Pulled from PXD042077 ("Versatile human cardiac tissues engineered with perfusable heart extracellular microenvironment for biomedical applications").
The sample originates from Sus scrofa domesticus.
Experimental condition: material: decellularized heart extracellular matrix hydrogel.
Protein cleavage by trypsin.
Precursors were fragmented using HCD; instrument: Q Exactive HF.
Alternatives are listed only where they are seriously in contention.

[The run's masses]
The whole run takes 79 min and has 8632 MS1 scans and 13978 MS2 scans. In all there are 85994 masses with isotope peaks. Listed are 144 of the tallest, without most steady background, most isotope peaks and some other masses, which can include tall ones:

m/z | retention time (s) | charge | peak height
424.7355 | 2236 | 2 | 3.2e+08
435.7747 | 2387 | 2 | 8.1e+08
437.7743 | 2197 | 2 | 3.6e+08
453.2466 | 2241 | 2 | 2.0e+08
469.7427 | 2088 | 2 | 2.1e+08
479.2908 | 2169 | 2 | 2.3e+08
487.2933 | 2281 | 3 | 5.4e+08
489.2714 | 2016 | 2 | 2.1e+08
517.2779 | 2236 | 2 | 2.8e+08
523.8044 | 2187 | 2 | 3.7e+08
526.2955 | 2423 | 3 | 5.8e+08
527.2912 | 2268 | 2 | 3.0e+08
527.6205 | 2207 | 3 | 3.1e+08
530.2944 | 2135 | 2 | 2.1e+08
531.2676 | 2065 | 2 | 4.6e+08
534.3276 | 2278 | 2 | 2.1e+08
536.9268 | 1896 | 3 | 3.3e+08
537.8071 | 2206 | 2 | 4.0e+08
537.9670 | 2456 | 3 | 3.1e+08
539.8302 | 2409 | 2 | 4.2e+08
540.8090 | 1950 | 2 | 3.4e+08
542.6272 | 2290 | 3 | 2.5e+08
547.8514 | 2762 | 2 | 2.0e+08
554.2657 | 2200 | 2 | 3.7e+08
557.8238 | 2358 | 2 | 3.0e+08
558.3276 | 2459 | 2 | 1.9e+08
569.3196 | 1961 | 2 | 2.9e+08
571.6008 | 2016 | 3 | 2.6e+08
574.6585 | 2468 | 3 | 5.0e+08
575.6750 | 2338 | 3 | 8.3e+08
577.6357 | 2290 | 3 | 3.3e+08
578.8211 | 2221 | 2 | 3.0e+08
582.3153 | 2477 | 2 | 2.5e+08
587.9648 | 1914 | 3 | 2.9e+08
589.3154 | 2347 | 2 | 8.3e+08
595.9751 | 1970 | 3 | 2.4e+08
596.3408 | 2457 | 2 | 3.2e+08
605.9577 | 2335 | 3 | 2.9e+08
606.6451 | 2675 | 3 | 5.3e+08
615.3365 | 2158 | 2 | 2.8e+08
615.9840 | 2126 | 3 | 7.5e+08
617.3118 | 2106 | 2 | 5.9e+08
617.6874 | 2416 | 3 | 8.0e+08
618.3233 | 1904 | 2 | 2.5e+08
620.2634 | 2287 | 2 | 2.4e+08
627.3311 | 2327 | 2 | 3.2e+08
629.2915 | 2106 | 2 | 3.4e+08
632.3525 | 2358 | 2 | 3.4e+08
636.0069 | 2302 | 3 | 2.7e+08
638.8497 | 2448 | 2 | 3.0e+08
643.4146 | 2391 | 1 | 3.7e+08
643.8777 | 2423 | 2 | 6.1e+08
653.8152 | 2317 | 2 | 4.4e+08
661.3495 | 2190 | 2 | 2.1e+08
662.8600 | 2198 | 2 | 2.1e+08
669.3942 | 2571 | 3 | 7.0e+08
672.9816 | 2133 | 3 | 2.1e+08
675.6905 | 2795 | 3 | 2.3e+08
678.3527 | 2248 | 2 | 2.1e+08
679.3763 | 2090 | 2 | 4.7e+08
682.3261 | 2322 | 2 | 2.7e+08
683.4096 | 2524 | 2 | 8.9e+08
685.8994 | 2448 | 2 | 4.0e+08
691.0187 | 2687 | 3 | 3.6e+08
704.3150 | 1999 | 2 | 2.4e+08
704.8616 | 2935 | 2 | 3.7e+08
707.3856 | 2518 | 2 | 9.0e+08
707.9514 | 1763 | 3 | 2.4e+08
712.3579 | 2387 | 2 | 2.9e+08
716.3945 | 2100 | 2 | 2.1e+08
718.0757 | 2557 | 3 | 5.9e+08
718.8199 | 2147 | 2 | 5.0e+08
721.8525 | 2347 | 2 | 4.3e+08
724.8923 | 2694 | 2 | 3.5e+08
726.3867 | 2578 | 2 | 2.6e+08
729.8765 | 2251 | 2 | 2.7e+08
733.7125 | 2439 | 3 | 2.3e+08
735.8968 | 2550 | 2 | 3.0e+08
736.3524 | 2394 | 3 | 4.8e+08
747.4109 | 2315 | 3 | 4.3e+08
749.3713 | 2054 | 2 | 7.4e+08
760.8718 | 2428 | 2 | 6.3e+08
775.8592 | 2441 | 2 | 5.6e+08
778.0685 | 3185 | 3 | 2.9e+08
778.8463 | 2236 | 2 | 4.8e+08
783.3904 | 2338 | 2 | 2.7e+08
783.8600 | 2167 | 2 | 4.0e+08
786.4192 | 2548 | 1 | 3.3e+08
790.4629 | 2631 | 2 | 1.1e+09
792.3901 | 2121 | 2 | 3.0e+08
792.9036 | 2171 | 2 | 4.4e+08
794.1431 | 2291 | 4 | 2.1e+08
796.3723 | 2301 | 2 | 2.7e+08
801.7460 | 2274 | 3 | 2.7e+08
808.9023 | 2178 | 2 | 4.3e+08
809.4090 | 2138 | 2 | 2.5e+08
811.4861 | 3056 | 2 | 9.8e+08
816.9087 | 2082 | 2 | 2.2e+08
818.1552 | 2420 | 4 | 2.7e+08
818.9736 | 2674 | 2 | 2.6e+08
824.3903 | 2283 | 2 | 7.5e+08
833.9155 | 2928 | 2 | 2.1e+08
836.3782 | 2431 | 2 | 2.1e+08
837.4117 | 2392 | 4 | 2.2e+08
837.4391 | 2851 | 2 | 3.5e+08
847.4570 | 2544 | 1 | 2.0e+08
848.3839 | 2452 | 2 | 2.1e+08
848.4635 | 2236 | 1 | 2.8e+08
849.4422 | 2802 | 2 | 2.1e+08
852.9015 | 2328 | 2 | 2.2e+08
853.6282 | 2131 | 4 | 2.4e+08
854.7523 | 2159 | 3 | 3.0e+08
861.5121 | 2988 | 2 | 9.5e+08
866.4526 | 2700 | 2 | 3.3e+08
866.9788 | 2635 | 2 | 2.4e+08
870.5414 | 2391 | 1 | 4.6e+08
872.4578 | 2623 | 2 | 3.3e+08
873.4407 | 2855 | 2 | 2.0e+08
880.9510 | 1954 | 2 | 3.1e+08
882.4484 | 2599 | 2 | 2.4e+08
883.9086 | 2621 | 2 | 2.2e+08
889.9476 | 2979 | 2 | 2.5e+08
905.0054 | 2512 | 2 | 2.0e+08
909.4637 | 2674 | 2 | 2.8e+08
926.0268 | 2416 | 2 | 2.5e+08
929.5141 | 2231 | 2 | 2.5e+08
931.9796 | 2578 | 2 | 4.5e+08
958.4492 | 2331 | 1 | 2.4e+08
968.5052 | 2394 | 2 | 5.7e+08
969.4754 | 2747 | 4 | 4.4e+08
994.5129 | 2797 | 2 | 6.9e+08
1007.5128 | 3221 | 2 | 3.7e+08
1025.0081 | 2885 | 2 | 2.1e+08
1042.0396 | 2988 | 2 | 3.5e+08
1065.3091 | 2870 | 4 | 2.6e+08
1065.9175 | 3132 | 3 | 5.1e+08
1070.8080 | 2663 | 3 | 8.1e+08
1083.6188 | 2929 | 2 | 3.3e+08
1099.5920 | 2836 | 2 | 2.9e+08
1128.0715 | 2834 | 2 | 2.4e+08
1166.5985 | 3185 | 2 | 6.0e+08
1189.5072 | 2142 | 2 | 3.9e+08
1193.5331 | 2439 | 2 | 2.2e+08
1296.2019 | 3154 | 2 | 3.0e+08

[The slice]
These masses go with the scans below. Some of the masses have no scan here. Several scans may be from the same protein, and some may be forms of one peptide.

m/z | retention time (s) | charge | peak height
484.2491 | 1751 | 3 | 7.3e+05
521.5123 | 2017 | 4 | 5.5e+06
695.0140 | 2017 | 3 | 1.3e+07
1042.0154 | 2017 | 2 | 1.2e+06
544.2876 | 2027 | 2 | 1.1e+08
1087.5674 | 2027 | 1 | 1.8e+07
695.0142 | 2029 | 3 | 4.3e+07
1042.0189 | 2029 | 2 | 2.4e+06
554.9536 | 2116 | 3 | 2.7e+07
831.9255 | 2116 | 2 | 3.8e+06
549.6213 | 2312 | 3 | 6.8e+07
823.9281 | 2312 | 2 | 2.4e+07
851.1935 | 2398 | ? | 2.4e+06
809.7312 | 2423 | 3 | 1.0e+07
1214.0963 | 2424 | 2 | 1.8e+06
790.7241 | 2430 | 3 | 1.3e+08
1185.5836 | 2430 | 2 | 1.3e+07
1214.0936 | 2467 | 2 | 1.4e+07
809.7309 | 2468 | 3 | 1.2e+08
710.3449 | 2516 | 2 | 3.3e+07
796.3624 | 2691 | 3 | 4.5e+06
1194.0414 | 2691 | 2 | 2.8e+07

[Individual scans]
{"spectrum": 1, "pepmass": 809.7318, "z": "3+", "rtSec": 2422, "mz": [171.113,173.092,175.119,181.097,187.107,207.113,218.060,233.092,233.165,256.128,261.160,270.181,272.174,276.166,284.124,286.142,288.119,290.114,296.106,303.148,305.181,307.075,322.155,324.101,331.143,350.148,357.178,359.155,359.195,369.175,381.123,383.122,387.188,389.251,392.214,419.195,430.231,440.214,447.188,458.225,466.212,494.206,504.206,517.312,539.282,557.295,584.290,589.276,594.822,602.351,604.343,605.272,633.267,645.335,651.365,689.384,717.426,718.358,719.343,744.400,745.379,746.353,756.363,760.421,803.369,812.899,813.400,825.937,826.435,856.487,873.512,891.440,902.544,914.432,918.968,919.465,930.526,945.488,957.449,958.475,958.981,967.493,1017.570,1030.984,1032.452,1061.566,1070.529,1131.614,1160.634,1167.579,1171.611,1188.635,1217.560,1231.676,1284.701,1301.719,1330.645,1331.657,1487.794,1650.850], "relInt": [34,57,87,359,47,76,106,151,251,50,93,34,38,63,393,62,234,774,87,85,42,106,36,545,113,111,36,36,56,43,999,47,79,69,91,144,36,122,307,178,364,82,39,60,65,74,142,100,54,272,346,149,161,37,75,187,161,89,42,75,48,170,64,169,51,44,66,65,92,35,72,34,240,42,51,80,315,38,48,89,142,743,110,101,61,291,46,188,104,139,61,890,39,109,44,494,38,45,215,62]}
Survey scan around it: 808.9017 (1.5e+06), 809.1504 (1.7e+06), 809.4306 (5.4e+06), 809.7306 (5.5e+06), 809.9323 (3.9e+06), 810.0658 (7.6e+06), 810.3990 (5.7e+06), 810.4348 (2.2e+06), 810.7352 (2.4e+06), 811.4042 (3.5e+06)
Possible identities:
1) YC(+57.02)GIPGEYWLGNDK(+57.02)ISQLTR [good, 90%]
Protein: Fibrinogen beta chain (A0A480TMT6)
Assigned peaks: 171.11 internal GI, 175.12 y1, 218.06 internal C(+57.02)G, 276.17 y2, 284.12 internal PGE, 296.11 a2, 322.16 internal YW-28, 324.10 b2, 331.14 internal C(+57.02)GI, 350.15 internal YW, 381.12 b3, 389.25 y3, 430.23 internal SQLT, 447.19 internal PGEY, 466.21 a4, 494.21 b4, 517.31 y4, 594.82 y10^2, 604.34 y5, 633.27 internal PGEYW, 651.37 y11^2, 717.43 y6, 744.40 y12^2, 746.35 internal PGEYWL, 825.94 y13^2, 826.44 y13^2 13C, 902.54 y7, 918.97 y15^2, 919.47 y15^2 13C, 958.98 y16-17^2, 967.49 y16^2, 1017.57 y8, 1131.61 y9, 1171.61 y10-17, 1188.64 y10, 1284.70 y11-17, 1301.72 y11, 1487.79 y12, 1650.85 y13

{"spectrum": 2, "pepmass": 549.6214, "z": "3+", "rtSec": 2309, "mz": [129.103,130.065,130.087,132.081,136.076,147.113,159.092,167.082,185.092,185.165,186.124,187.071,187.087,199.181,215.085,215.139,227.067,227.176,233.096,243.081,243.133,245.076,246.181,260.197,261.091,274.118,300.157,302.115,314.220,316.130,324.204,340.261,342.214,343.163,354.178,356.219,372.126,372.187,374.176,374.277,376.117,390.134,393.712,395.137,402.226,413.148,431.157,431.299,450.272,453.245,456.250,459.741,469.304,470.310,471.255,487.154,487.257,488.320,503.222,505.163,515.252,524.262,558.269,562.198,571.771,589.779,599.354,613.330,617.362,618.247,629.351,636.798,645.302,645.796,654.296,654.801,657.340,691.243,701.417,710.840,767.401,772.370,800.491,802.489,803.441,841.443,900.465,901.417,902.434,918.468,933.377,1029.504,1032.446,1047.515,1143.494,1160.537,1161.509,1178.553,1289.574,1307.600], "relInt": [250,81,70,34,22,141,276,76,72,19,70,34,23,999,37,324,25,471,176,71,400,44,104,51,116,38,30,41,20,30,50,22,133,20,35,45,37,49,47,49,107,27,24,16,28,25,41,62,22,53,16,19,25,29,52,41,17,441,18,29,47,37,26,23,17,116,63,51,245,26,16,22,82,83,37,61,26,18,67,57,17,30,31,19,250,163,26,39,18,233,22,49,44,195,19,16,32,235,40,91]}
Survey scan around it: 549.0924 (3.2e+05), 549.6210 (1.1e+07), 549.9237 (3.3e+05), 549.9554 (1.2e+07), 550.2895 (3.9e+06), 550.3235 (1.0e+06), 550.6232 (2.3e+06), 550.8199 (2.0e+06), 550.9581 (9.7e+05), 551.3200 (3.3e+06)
Possible identities:
1) LLIEMEDWEGGKVK [firm, 99%]
Protein: Fibrinogen beta chain (A0A480TMT6)
Assigned peaks: 129.10 y1-18, 130.09 y1-17, 147.11 y1, 159.09 imm. W, 186.12 internal GK, 187.07 internal EG, 199.18 a2, 215.14 internal IE-28, 227.07 internal ED-18, 227.18 b2, 233.10 internal EM-28, 243.08 internal EM-18, 243.13 internal IE, 245.08 internal ED, 246.18 y2, 261.09 internal EM, 274.12 internal DW-28, 302.12 internal DW, 316.13 internal WE, 340.26 b3, 342.21 internal GGKV, 356.22 internal LIE, 372.13 internal EME-18, 372.19 internal EGGK, 374.18 internal IEM, 374.28 y3, 376.12 internal MED, 390.13 internal EME, 393.71 y7-17^2, 402.23 y7^2, 413.15 internal EDW-18, 431.16 internal EDW, 431.30 y4, 459.74 y8^2, 469.30 b4, 487.26 internal LIEM, 488.32 y5, 503.22 internal IEME, 505.16 internal EMED, 515.25 y9-18^2, 524.26 y9^2, 562.20 internal MEDW, 589.78 y10^2, 599.35 y6-18, 617.36 y6, 645.30 y11-18^2, 645.80 y11-17^2, 654.30 y11^2, 710.84 y12^2, 803.44 y7, 900.47 y8-18, 918.47 y8, 1029.50 y9-18, 1047.52 y9, 1160.54 y10-18, 1178.55 y10, 1289.57 y11-18, 1307.60 y11

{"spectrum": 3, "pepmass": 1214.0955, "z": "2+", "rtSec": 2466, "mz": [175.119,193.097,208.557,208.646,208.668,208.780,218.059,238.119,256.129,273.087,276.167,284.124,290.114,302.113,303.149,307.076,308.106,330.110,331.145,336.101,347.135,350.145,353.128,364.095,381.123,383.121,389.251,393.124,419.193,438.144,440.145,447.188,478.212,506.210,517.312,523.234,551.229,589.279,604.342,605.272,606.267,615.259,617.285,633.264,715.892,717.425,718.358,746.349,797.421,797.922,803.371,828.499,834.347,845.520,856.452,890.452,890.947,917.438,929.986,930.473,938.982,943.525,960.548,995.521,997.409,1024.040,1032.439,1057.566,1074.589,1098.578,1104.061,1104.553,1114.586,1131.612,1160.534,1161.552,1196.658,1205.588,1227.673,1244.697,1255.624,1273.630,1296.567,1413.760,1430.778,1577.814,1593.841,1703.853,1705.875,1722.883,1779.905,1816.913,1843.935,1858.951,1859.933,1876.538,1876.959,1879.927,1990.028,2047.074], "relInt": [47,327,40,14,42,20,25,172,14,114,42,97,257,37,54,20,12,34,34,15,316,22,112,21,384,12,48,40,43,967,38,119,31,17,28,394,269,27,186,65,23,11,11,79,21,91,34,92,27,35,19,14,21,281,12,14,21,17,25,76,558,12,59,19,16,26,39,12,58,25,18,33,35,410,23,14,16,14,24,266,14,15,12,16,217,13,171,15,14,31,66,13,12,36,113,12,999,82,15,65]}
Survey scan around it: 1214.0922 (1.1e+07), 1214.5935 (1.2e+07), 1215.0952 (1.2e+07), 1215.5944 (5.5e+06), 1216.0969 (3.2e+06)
The same neutral mass as scan 1, in a different charge state. A modification may sit on another residue here, which would move the fragments between the two sites. Shared peaks include scan 1's y1, y2, y3, y4, y5 and y6.
Possible identities:
1) (+57.02)-YC(+57.02)GIPGEYWLGNDKISQLTR [good, 90%]
Protein: Fibrinogen beta chain (A0A480TMT6)
Assigned peaks: 175.12 y1, 193.10 a1, 218.06 internal C(+57.02)G, 276.17 y2, 284.12 internal PGE, 331.15 internal C(+57.02)GI, 353.13 a2, 381.12 b2, 389.25 y3, 438.14 b3, 447.19 internal PGEY, 517.31 y4, 523.23 a4, 551.23 b4, 604.34 y5, 633.26 internal PGEYW, 715.89 y12^2, 717.43 y6, 746.35 internal PGEYWL, 797.42 y13^2, 797.92 y13^2 13C, 828.50 y7-17, 834.35 b7, 845.52 y7, 890.45 y15^2, 890.95 y15^2 13C, 930.47 y16-17^2, 938.98 y16^2, 943.53 y8-17, 960.55 y8, 995.52 y17^2, 997.41 b8, 1024.04 y18^2, 1057.57 y9-17, 1074.59 y9, 1114.59 y10-17, 1131.61 y10, 1205.59 precursor-17^2, 1227.67 y11-17, 1244.70 y11, 1296.57 b10, 1413.76 y12-17, 1430.78 y12, 1593.84 y13, 1722.88 y14, 1779.91 y15, 1858.95 y16-18, 1859.93 y16-17, 1876.96 y16, 1990.03 y17, 2047.07 y18

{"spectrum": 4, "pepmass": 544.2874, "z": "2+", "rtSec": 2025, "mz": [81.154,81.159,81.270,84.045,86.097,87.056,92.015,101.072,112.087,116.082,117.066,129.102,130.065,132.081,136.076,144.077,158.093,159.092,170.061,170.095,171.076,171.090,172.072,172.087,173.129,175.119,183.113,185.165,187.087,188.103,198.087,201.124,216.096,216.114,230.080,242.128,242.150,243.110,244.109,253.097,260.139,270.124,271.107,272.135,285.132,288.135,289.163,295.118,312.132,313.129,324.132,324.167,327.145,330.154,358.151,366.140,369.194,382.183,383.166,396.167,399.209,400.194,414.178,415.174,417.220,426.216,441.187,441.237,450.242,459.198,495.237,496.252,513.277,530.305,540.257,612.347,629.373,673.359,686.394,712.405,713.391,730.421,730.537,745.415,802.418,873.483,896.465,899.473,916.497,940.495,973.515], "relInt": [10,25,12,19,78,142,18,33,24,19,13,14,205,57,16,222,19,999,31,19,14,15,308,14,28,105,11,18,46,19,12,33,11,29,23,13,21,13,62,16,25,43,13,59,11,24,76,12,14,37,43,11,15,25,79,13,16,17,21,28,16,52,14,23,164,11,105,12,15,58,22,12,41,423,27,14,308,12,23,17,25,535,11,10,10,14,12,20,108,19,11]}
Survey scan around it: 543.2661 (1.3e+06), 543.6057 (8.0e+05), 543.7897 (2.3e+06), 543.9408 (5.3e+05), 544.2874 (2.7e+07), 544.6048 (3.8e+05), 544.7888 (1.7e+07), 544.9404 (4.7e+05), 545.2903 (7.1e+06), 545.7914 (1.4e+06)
Possible identities:
1) (+57.02)-GGWTVIQNR [good, 90%]
Protein: Fibrinogen beta chain (A0A480TMT6)
Assigned peaks: 84.05 imm. Q-17, 86.10 imm. L/I, 87.06 a1, 101.07 imm. Q, 112.09 imm. R-17, 144.08 a2, 158.09 y1-17, 159.09 imm. W, 172.07 b2, 173.13 internal TV-28, 175.12 y1, 183.11 internal TV-18, 201.12 internal TV, 216.11 internal GW-28, 242.15 internal IQ, 243.11 internal QN, 244.11 internal GW, 260.14 internal WT-28, 270.12 internal WT-18, 272.14 y2-17, 288.14 internal WT, 289.16 y2, 330.15 a3, 358.15 b3, 399.21 y3-18, 400.19 y3-17, 417.22 y3, 441.19 b4-18, 450.24 y7-17^2, 459.20 b4, 513.28 y4-17, 530.31 y4, 540.26 b5-18, 612.35 y5-17, 629.37 y5, 712.41 y6-18, 713.39 y6-17, 730.42 y6, 899.47 y7-17, 916.50 y7, 973.52 y8

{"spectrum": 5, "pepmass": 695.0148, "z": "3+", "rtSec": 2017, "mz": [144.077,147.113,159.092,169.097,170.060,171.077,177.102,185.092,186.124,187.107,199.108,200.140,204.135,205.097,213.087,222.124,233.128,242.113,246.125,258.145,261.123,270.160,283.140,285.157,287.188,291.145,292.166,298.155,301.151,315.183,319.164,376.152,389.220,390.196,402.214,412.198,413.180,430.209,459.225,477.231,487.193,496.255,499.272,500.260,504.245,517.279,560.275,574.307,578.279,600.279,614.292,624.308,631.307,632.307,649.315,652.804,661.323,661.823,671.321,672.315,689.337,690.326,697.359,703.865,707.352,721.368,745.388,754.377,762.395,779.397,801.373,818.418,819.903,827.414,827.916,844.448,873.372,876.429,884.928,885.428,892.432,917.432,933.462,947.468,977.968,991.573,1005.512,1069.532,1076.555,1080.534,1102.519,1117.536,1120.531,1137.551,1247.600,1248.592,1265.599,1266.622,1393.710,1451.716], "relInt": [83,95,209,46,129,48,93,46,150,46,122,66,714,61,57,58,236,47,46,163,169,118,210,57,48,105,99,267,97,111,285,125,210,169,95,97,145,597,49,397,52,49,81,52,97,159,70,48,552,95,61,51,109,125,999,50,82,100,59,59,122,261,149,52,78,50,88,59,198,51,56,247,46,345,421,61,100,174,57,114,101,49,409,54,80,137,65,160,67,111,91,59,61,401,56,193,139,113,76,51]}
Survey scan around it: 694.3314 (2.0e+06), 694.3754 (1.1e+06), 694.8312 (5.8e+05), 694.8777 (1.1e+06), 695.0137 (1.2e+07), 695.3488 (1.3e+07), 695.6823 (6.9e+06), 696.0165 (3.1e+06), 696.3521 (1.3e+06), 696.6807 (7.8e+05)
Possible identities:
1) KWDPYKQGFGNIATSADGK [firm, 99%]
Protein: Fibrinogen beta chain (A0A480TMT6)
Assigned peaks: 147.11 y1, 159.09 imm. W, 177.10 internal GF-28, 185.09 internal DP-28, 186.12 y2-18, 187.11 y2-17, 204.14 y2, 205.10 internal GF, 213.09 internal DP, 233.13 internal PY-28, 261.12 internal PY, 285.16 internal GNI, 287.19 a2, 292.17 internal YK, 298.16 b2-17, 301.15 y3-18, 315.18 b2, 319.16 y3, 376.15 internal DPY, 389.22 internal PYK, 390.20 y4, 402.21 a3, 412.20 b3-18, 413.18 b3-17, 430.21 b3, 459.23 y5-18, 477.23 y5, 504.25 internal DPYK, 517.28 internal PYKQ, 578.28 y6, 624.31 y13-18^2, 631.31 y7-18, 649.32 y7, 652.80 b11-17^2, 661.32 b11^2, 661.82 b11^2 13C, 672.32 b5-18, 689.34 precursor-17^3, 690.33 b5, 697.36 y14^2, 721.37 internal PYKQGF, 762.40 y8, 818.42 b6, 827.41 y16^2, 827.92 y16^2 13C, 884.93 y17^2, 885.43 y17^2 13C, 933.46 y10, 977.97 y18^2, 1080.53 y11, 1120.53 y12-17, 1137.55 y12, 1247.60 y13-18, 1248.59 y13-17, 1393.71 y14

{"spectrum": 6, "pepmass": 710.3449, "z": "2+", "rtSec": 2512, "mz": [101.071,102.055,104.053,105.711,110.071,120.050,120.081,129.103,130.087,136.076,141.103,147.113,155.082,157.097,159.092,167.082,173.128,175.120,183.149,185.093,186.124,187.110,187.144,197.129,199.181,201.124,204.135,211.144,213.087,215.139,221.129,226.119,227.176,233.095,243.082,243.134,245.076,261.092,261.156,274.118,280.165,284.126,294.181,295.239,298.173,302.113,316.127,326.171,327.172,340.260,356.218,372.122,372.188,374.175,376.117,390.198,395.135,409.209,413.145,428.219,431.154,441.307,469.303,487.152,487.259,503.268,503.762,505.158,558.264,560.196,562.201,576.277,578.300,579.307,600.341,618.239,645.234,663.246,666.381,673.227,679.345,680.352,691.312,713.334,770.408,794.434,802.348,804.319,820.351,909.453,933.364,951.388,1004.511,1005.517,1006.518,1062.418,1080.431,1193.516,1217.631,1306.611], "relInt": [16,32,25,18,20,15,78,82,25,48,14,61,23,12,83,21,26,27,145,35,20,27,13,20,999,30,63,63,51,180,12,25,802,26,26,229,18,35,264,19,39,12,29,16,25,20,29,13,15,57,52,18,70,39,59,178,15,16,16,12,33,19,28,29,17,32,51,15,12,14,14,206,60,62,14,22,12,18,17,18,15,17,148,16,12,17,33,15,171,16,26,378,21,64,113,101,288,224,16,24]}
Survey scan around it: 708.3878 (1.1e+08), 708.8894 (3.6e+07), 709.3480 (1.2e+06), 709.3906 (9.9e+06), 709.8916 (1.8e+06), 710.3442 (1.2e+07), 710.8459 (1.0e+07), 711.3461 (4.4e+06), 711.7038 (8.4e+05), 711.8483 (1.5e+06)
Relative to scan 2, the neutral mass is about 227.17 Da lighter. Shared peaks include that scan's b2, b3, b4 and y1. Moved by the same mass: that scan's y4 to 204.14 (y2 here), y5 to 261.16 (y3 here), y6 to 390.20 (y4 here), y7 to 576.28 (y5 here), y8 to 691.31 (y6 here).
Possible identities:
1) LLIEMEDWEGGK [firm, 99%]
Protein: Fibrinogen beta chain (A0A480TMT6)
Assigned peaks: 102.06 imm. E, 104.05 imm. M, 129.10 y1-18, 130.09 y1-17, 147.11 y1, 159.09 imm. W, 186.12 y2-18, 187.11 y2-17, 199.18 a2, 204.14 y2, 215.14 internal IE-28, 227.18 b2, 233.10 internal EM-28, 243.08 internal EM-18, 243.13 internal IE, 245.08 internal ED, 261.09 internal EM, 261.16 y3, 274.12 internal DW-28, 302.11 internal DW, 316.13 internal WE, 340.26 b3, 356.22 internal LIE, 372.19 y4-18, 374.18 internal IEM, 376.12 internal MED, 390.20 y4, 413.15 internal EDW-18, 431.15 internal EDW, 441.31 a4, 469.30 b4, 487.26 internal LIEM, 505.16 internal EMED, 558.26 y5-18, 560.20 internal EDWE, 562.20 internal MEDW, 576.28 y5, 600.34 b5, 691.31 y6, 820.35 y7, 951.39 y8, 1062.42 y9-18, 1080.43 y9, 1193.52 y10, 1306.61 y11

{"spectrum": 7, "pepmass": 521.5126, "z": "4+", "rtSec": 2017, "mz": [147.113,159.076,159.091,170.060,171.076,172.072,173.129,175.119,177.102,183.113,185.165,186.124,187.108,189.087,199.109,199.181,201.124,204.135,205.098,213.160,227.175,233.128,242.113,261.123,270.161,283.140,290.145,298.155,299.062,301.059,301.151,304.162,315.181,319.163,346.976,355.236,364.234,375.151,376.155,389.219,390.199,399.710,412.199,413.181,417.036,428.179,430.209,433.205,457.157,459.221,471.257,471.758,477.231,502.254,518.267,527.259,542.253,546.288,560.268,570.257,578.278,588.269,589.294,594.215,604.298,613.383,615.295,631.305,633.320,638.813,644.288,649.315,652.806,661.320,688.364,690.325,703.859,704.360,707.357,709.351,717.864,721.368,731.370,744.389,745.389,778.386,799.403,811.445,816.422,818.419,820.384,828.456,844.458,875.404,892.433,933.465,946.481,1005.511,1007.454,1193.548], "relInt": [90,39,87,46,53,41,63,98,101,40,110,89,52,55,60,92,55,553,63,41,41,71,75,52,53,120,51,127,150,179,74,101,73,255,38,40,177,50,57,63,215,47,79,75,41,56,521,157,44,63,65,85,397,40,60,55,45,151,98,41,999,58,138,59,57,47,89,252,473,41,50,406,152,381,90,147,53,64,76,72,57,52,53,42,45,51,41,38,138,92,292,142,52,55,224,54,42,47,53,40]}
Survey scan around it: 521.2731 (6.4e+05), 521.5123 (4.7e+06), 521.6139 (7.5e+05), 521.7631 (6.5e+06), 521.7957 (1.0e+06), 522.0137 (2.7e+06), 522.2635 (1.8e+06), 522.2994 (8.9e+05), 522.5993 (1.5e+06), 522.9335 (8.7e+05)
Same neutral mass as scan 5, at another charge and at about the same time. Recurring here: scan 5's y1, y2, y3, y4, y5, y6, y7 and y10.
Possible identities:
1) KWDPYKQGFGNIATSADGK [firm, 99%]
Protein: Fibrinogen beta chain (A0A480TMT6)
Assigned peaks: 147.11 y1, 159.08 internal SA, 159.09 imm. W, 171.08 internal TS-18, 172.07 internal GN, 177.10 internal GF-28, 186.12 y2-18, 187.11 y2-17, 189.09 internal TS, 204.14 y2, 205.10 internal GF, 233.13 internal PY-28, 261.12 internal PY, 298.16 b2-17, 301.15 y3-18, 315.18 b2, 319.16 y3, 375.15 internal TSAD, 389.22 internal PYK, 390.20 y4, 412.20 b3-18, 413.18 b3-17, 430.21 b3, 459.22 y5-18, 477.23 y5, 502.25 b8^2, 527.26 b4, 560.27 y6-18, 578.28 y6, 604.30 b10^2, 631.31 y7-18, 649.32 y7, 652.81 b11-17^2, 661.32 b11^2, 690.33 b5, 709.35 b12-17^2, 717.86 b12^2, 721.37 internal PYKQGF, 744.39 y8-18, 818.42 b6, 933.47 y10, 946.48 b7
Probable co-eluting peptide: LLQVAVEDR (2+), giving 175.12 y1, 227.18 b2, 290.15 y2, 355.24 b3, 589.29 y5, 688.36 y6, 816.42 y7

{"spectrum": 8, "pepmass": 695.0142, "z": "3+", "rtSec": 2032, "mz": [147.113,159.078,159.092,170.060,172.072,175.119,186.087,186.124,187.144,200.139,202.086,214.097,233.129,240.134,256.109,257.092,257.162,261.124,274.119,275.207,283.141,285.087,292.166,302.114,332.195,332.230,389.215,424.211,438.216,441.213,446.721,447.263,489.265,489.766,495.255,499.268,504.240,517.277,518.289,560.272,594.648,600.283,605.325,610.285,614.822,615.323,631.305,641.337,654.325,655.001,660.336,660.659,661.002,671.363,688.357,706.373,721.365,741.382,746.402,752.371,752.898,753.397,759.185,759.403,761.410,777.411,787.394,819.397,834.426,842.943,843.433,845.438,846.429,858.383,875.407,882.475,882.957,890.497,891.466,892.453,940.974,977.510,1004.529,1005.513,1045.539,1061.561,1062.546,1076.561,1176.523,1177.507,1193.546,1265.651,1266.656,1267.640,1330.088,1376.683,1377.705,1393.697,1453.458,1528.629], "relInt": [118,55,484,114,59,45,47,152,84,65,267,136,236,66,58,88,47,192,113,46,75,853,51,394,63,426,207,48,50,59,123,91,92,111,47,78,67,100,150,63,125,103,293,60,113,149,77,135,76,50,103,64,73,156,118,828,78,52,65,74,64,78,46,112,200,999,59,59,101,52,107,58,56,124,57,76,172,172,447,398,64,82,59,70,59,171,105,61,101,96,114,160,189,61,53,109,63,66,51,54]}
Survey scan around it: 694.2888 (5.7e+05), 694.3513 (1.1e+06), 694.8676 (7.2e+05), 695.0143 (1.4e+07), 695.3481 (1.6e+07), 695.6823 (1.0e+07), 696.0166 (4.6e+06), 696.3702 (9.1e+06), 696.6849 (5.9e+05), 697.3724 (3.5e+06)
Possible identities:
1) WDPYKQGFGNIATSADGKK [firm, 99%]
Protein: Fibrinogen beta chain (A0A480TMT6)
Assigned peaks: 147.11 y1, 159.08 internal SA, 159.09 imm. W, 172.07 internal GN, 186.09 internal QG, 186.12 internal GK, 233.13 internal PY-28, 257.16 internal KQ, 261.12 internal PY, 274.12 a2, 275.21 y2, 292.17 internal YK, 302.11 b2, 332.23 y3, 389.22 y8^2, 447.26 y4, 517.28 internal PYKQ, 518.29 y5, 594.65 y17^3, 605.33 y6, 688.36 y7-18, 706.37 y7, 721.37 internal PYKQGF, 752.90 y15-17^2, 753.40 y15-17^2 13C, 759.40 y8-18, 761.41 y15^2, 777.41 y8, 834.43 y16-17^2, 842.94 y16^2, 858.38 b7-17, 875.41 b7, 882.96 y17-17^2, 890.50 y9, 891.47 y17^2, 1004.53 y10, 1061.56 y11, 1176.52 b10-17, 1193.55 b10, 1265.65 y13, 1266.66 y13 13C, 1376.68 y14-17, 1393.70 y14

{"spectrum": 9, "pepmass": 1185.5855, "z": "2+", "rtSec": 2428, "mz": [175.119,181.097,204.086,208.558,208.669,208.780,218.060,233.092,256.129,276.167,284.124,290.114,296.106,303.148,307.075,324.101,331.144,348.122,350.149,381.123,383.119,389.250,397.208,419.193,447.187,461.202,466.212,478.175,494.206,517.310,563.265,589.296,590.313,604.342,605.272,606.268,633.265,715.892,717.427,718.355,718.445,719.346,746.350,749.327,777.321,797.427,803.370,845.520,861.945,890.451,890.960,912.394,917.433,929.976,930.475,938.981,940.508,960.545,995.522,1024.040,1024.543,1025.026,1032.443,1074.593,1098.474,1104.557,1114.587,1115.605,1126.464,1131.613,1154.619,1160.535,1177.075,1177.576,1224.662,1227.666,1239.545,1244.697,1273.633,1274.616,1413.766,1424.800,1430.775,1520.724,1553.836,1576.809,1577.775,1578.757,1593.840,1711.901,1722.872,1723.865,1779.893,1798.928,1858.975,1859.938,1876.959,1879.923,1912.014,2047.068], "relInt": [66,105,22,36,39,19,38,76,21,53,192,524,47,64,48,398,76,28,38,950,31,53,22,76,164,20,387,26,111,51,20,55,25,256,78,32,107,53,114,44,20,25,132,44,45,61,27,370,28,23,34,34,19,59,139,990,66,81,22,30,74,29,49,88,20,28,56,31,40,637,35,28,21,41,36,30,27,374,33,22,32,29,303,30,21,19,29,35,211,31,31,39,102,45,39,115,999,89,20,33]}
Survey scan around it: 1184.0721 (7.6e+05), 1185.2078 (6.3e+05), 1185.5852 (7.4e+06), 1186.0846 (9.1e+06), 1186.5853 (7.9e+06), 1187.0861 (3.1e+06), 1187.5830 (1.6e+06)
Against scan 1, this peptide measures about 57.02 Da lighter. The peaks in common include scan 1's b3, b4, y1, y2, y3, y4, y5 and y6. Shifted by that mass: scan 1's y7 to 845.52, y8 to 960.55, y9 to 1074.59, y10 to 1131.61, y11 to 1244.70.
Possible identities:
1) YC(+57.02)GIPGEYWLGNDKISQLTR [firm, 99%]
Protein: Fibrinogen beta chain (A0A480TMT6)
Assigned peaks: 175.12 y1, 218.06 internal C(+57.02)G, 276.17 y2, 284.12 internal PGE, 296.11 a2, 324.10 b2, 331.14 internal C(+57.02)GI, 350.15 internal YW, 381.12 b3, 389.25 y3, 397.21 internal IPGE, 447.19 internal PGEY, 466.21 a4, 494.21 b4, 517.31 y4, 604.34 y5, 633.27 internal PGEYW, 715.89 y12^2, 717.43 y6, 746.35 internal PGEYWL, 749.33 a7, 777.32 b7, 797.43 y13^2, 845.52 y7, 861.95 y14^2, 890.45 y15^2, 890.96 y15^2 13C, 929.98 y16-18^2, 930.48 y16-17^2, 938.98 y16^2, 960.55 y8, 995.52 y17^2, 1024.04 y18^2, 1074.59 y9, 1098.47 a9, 1114.59 y10-17, 1126.46 b9, 1131.61 y10, 1177.08 precursor-17^2, 1177.58 precursor-17^2 13C, 1227.67 y11-17, 1239.55 b10, 1244.70 y11, 1430.78 y12, 1576.81 y13-17, 1593.84 y13, 1722.87 y14, 1723.87 y14 13C, 1779.89 y15, 1859.94 y16-17, 1876.96 y16, 2047.07 y18

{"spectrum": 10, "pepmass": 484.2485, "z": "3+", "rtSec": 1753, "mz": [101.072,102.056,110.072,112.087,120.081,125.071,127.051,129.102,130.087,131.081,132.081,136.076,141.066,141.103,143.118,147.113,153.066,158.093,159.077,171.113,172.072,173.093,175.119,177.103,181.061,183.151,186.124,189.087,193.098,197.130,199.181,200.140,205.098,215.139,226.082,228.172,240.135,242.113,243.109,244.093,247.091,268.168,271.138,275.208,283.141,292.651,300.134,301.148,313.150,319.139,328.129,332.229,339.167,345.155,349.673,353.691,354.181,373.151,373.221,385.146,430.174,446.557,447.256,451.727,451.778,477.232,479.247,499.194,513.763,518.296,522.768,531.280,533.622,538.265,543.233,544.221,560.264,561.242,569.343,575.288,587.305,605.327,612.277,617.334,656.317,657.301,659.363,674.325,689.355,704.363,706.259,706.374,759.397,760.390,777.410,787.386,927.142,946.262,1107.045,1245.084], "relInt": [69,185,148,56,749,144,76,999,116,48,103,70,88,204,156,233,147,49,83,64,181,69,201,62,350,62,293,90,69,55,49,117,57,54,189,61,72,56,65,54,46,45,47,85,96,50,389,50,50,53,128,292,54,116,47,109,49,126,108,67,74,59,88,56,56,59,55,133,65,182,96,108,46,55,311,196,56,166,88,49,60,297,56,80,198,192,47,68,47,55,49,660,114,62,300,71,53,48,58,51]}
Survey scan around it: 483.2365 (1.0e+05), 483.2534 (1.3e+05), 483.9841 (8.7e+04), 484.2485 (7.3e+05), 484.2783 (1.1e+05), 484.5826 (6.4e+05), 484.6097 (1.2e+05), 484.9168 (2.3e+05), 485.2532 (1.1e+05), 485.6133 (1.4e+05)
Compared with scan 8, this peptide measures about 632.30 Da lighter. The peaks in common include that scan's y1, y2, y3, y4, y5, y6, y7 and y8. Moved by the same mass: scan 8's b7 to 243.11 (b2 here), b10 to 561.24 (b5 here).
Possible identities:
1) (+57.02)-QGFGNIATSADGKK [fair, 65%]
2) something unlisted [speculative, 35%]
Protein: Fibrinogen beta chain (A0A480TMT6), if the peptide is right
Assigned peaks: 101.07 imm. Q, 120.08 imm. F, 129.10 y1-18, 130.09 y1-17, 131.08 internal SA-28, 141.07 internal SA-18, 147.11 y1, 158.09 a1, 159.08 internal SA, 172.07 internal GN, 173.09 internal AT, 177.10 internal GF-28, 186.12 internal GK, 189.09 internal TS, 205.10 internal GF, 226.08 b2-17, 243.11 b2, 244.09 internal ADG, 275.21 y2, 319.14 internal FGN, 332.23 y3, 353.69 y7^2, 373.15 b3-17, 430.17 b4-17, 447.26 y4, 518.30 y5, 522.77 y11-17^2, 531.28 y11^2, 543.23 b5-18, 544.22 b5-17, 561.24 b5, 605.33 y6, 656.32 b6-18, 657.30 b6-17, 674.33 b6, 689.36 y7-17, 706.37 y7, 759.40 y8-18, 760.39 y8-17, 777.41 y8

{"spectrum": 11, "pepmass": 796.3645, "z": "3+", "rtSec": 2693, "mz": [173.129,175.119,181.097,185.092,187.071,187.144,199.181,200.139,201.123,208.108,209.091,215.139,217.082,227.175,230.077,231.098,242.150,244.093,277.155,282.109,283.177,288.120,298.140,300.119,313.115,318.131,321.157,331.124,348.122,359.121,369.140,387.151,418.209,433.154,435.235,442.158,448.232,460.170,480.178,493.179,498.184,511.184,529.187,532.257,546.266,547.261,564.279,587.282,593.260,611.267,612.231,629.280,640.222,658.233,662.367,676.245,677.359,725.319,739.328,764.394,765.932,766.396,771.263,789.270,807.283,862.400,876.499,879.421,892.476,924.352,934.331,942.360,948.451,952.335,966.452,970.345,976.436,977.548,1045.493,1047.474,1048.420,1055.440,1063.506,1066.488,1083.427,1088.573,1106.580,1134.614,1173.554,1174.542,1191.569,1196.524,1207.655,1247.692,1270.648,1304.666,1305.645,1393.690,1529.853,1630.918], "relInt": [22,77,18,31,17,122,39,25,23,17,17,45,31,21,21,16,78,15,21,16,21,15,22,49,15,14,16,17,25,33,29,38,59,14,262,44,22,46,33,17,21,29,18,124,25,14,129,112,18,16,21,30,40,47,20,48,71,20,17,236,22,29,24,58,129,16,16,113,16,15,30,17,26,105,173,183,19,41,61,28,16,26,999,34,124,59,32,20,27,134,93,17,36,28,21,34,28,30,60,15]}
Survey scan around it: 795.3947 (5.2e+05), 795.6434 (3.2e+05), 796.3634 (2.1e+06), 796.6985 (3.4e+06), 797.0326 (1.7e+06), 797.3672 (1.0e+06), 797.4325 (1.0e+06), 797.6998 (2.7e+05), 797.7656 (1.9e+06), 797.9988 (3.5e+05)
Possible identities:
1) N(+0.98)GGETSEMYLIQPSDSIEPYR [firm, 99%]
Protein: Fibrinogen beta chain (A0A480TMT6)
Assigned peaks: 173.13 internal SI-28, 175.12 y1, 185.09 internal PS, 187.07 internal GE, 199.18 internal LI-28, 201.12 internal SI, 217.08 internal SE, 227.18 internal LI, 230.08 b3, 231.10 internal ET, 242.15 internal IQ, 244.09 internal GGE, 277.16 internal YL, 282.11 internal PSD-18, 288.12 internal GET, 300.12 internal PSD, 318.13 internal ETS, 321.16 y2-17, 331.12 a4, 348.12 internal SEM, 359.12 b4, 387.15 internal PSDS, 418.21 y3-17, 435.24 y3, 442.16 b5-18, 460.17 b5, 511.18 internal SEMY, 529.19 b6-18, 532.26 y9^2, 546.27 y4-18, 564.28 y4, 587.28 y10-18^2, 629.28 internal PSDSIE, 658.23 b7-18, 676.25 b7, 677.36 y5, 764.39 y6, 789.27 b8-18, 807.28 b8, 862.40 y7-17, 879.42 y7, 948.45 y8-18, 952.34 b9-18, 966.45 y8, 970.35 b9, 1045.49 y9-18, 1055.44 a10, 1063.51 y9, 1083.43 b10, 1173.55 y10-18, 1174.54 y10-17, 1191.57 y10, 1196.52 b11

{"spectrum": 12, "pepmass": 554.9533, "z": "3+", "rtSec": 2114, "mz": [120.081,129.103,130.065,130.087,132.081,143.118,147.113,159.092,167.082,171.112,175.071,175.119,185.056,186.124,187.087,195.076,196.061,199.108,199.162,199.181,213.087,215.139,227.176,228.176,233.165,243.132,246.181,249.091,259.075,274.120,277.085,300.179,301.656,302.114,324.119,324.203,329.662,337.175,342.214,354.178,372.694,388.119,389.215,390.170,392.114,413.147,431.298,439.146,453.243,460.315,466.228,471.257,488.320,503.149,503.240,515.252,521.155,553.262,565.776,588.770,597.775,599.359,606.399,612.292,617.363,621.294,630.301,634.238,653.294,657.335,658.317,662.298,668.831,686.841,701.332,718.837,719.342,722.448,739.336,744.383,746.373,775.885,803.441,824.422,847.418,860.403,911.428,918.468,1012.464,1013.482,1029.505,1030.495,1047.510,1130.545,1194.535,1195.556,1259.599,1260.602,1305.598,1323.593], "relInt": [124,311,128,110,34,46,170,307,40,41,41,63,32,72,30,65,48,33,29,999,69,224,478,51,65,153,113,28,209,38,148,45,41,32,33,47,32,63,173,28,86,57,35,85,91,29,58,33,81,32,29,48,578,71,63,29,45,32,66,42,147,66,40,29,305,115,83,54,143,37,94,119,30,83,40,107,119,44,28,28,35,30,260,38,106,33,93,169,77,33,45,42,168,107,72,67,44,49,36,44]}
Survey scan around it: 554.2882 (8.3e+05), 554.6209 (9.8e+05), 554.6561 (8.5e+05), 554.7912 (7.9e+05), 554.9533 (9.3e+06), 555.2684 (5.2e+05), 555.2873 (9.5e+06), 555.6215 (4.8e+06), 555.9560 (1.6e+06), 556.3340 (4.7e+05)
Against scan 2, the neutral mass is about 16.00 Da heavier. Shared peaks include that scan's y1, y2, y4, y5, y6, y7, y8 and y9. Moved by the same mass, divided by the ion's charge: that scan's y10 to 1194.54, y10^2 to 597.78, y11 to 1323.59, y11^2 to 662.30, y12^2 to 718.84.
Possible identities:
1) LLIEM(+15.99)EDWEGGKVK [firm, 99%]
Protein: Fibrinogen beta chain (A0A480TMT6)
Assigned peaks: 129.10 y1-18, 130.09 y1-17, 147.11 y1, 159.09 imm. W, 186.12 internal GK, 199.18 a2, 215.14 internal IE-28, 227.18 b2, 243.13 internal IE, 246.18 y2, 249.09 internal EM(+15.99)-28, 259.08 internal EM(+15.99)-18, 274.12 internal DW-28, 277.09 internal EM(+15.99), 300.18 y6-18^2, 302.11 internal DW, 342.21 internal GGKV, 390.17 internal IEM(+15.99), 392.11 internal M(+15.99)ED, 431.30 y4, 488.32 y5, 515.25 y9-18^2, 521.16 internal EM(+15.99)ED, 565.78 y10-64^2, 588.77 y10-18^2, 597.78 y10^2, 599.36 y6-18, 617.36 y6, 630.30 y11-64^2, 653.29 y11-18^2, 662.30 y11^2, 686.84 y12-64^2, 718.84 y12^2, 719.34 y12^2 13C, 803.44 y7, 860.40 b7, 918.47 y8, 1029.51 y9-18, 1030.50 y9-17, 1047.51 y9, 1130.55 y10-64, 1194.54 y10, 1259.60 y11-64, 1260.60 y11-64 13C, 1323.59 y11
Probable co-eluting peptide: HLDHVAALFPGDVDR (3+), giving 175.12 y1, 389.22 y3, 503.24 b4, 658.32 y6, 744.38 b7

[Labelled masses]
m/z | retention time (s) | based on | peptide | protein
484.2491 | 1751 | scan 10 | (+57.02)-QGFGNIATSADGKK (uncertain) | Fibrinogen beta chain (A0A480TMT6), if the peptide is right
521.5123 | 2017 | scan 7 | KWDPYKQGFGNIATSADGK | Fibrinogen beta chain (A0A480TMT6)
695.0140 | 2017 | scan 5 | KWDPYKQGFGNIATSADGK | Fibrinogen beta chain (A0A480TMT6)
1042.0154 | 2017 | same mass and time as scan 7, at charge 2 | KWDPYKQGFGNIATSADGK | Fibrinogen beta chain (A0A480TMT6)
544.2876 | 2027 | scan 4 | (+57.02)-GGWTVIQNR | Fibrinogen beta chain (A0A480TMT6)
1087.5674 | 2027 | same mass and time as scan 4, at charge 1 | (+57.02)-GGWTVIQNR | Fibrinogen beta chain (A0A480TMT6)
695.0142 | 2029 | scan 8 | WDPYKQGFGNIATSADGKK | Fibrinogen beta chain (A0A480TMT6)
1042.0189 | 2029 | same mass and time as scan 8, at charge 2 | WDPYKQGFGNIATSADGKK | Fibrinogen beta chain (A0A480TMT6)
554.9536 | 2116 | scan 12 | LLIEM(+15.99)EDWEGGKVK | Fibrinogen beta chain (A0A480TMT6)
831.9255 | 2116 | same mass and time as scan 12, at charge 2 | LLIEM(+15.99)EDWEGGKVK | Fibrinogen beta chain (A0A480TMT6)
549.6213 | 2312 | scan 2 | LLIEMEDWEGGKVK | Fibrinogen beta chain (A0A480TMT6)
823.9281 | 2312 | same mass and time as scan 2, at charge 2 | LLIEMEDWEGGKVK | Fibrinogen beta chain (A0A480TMT6)
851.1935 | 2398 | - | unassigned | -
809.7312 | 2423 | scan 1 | YC(+57.02)GIPGEYWLGNDK(+57.02)ISQLTR | Fibrinogen beta chain (A0A480TMT6)
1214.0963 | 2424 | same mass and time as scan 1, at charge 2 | YC(+57.02)GIPGEYWLGNDK(+57.02)ISQLTR | Fibrinogen beta chain (A0A480TMT6)
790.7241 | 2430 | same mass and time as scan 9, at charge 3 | YC(+57.02)GIPGEYWLGNDKISQLTR | Fibrinogen beta chain (A0A480TMT6)
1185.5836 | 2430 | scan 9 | YC(+57.02)GIPGEYWLGNDKISQLTR | Fibrinogen beta chain (A0A480TMT6)
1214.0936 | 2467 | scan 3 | (+57.02)-YC(+57.02)GIPGEYWLGNDKISQLTR | Fibrinogen beta chain (A0A480TMT6)
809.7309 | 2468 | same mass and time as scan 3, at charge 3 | (+57.02)-YC(+57.02)GIPGEYWLGNDKISQLTR | Fibrinogen beta chain (A0A480TMT6)
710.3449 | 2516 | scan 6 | LLIEMEDWEGGK | Fibrinogen beta chain (A0A480TMT6)
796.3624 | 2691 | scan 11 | N(+0.98)GGETSEMYLIQPSDSIEPYR | Fibrinogen beta chain (A0A480TMT6)
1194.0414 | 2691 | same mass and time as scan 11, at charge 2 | N(+0.98)GGETSEMYLIQPSDSIEPYR | Fibrinogen beta chain (A0A480TMT6)

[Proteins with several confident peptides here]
- Scans 1, 2, 3, 4, 5, 6, 7, 8, 9, 11 and 12: 7 peptides of Fibrinogen beta chain (A0A480TMT6). These scans cover residues 251-271, 281-289, 299-338 and 344-357 of its 495 residues. Scan 10 may belong here too.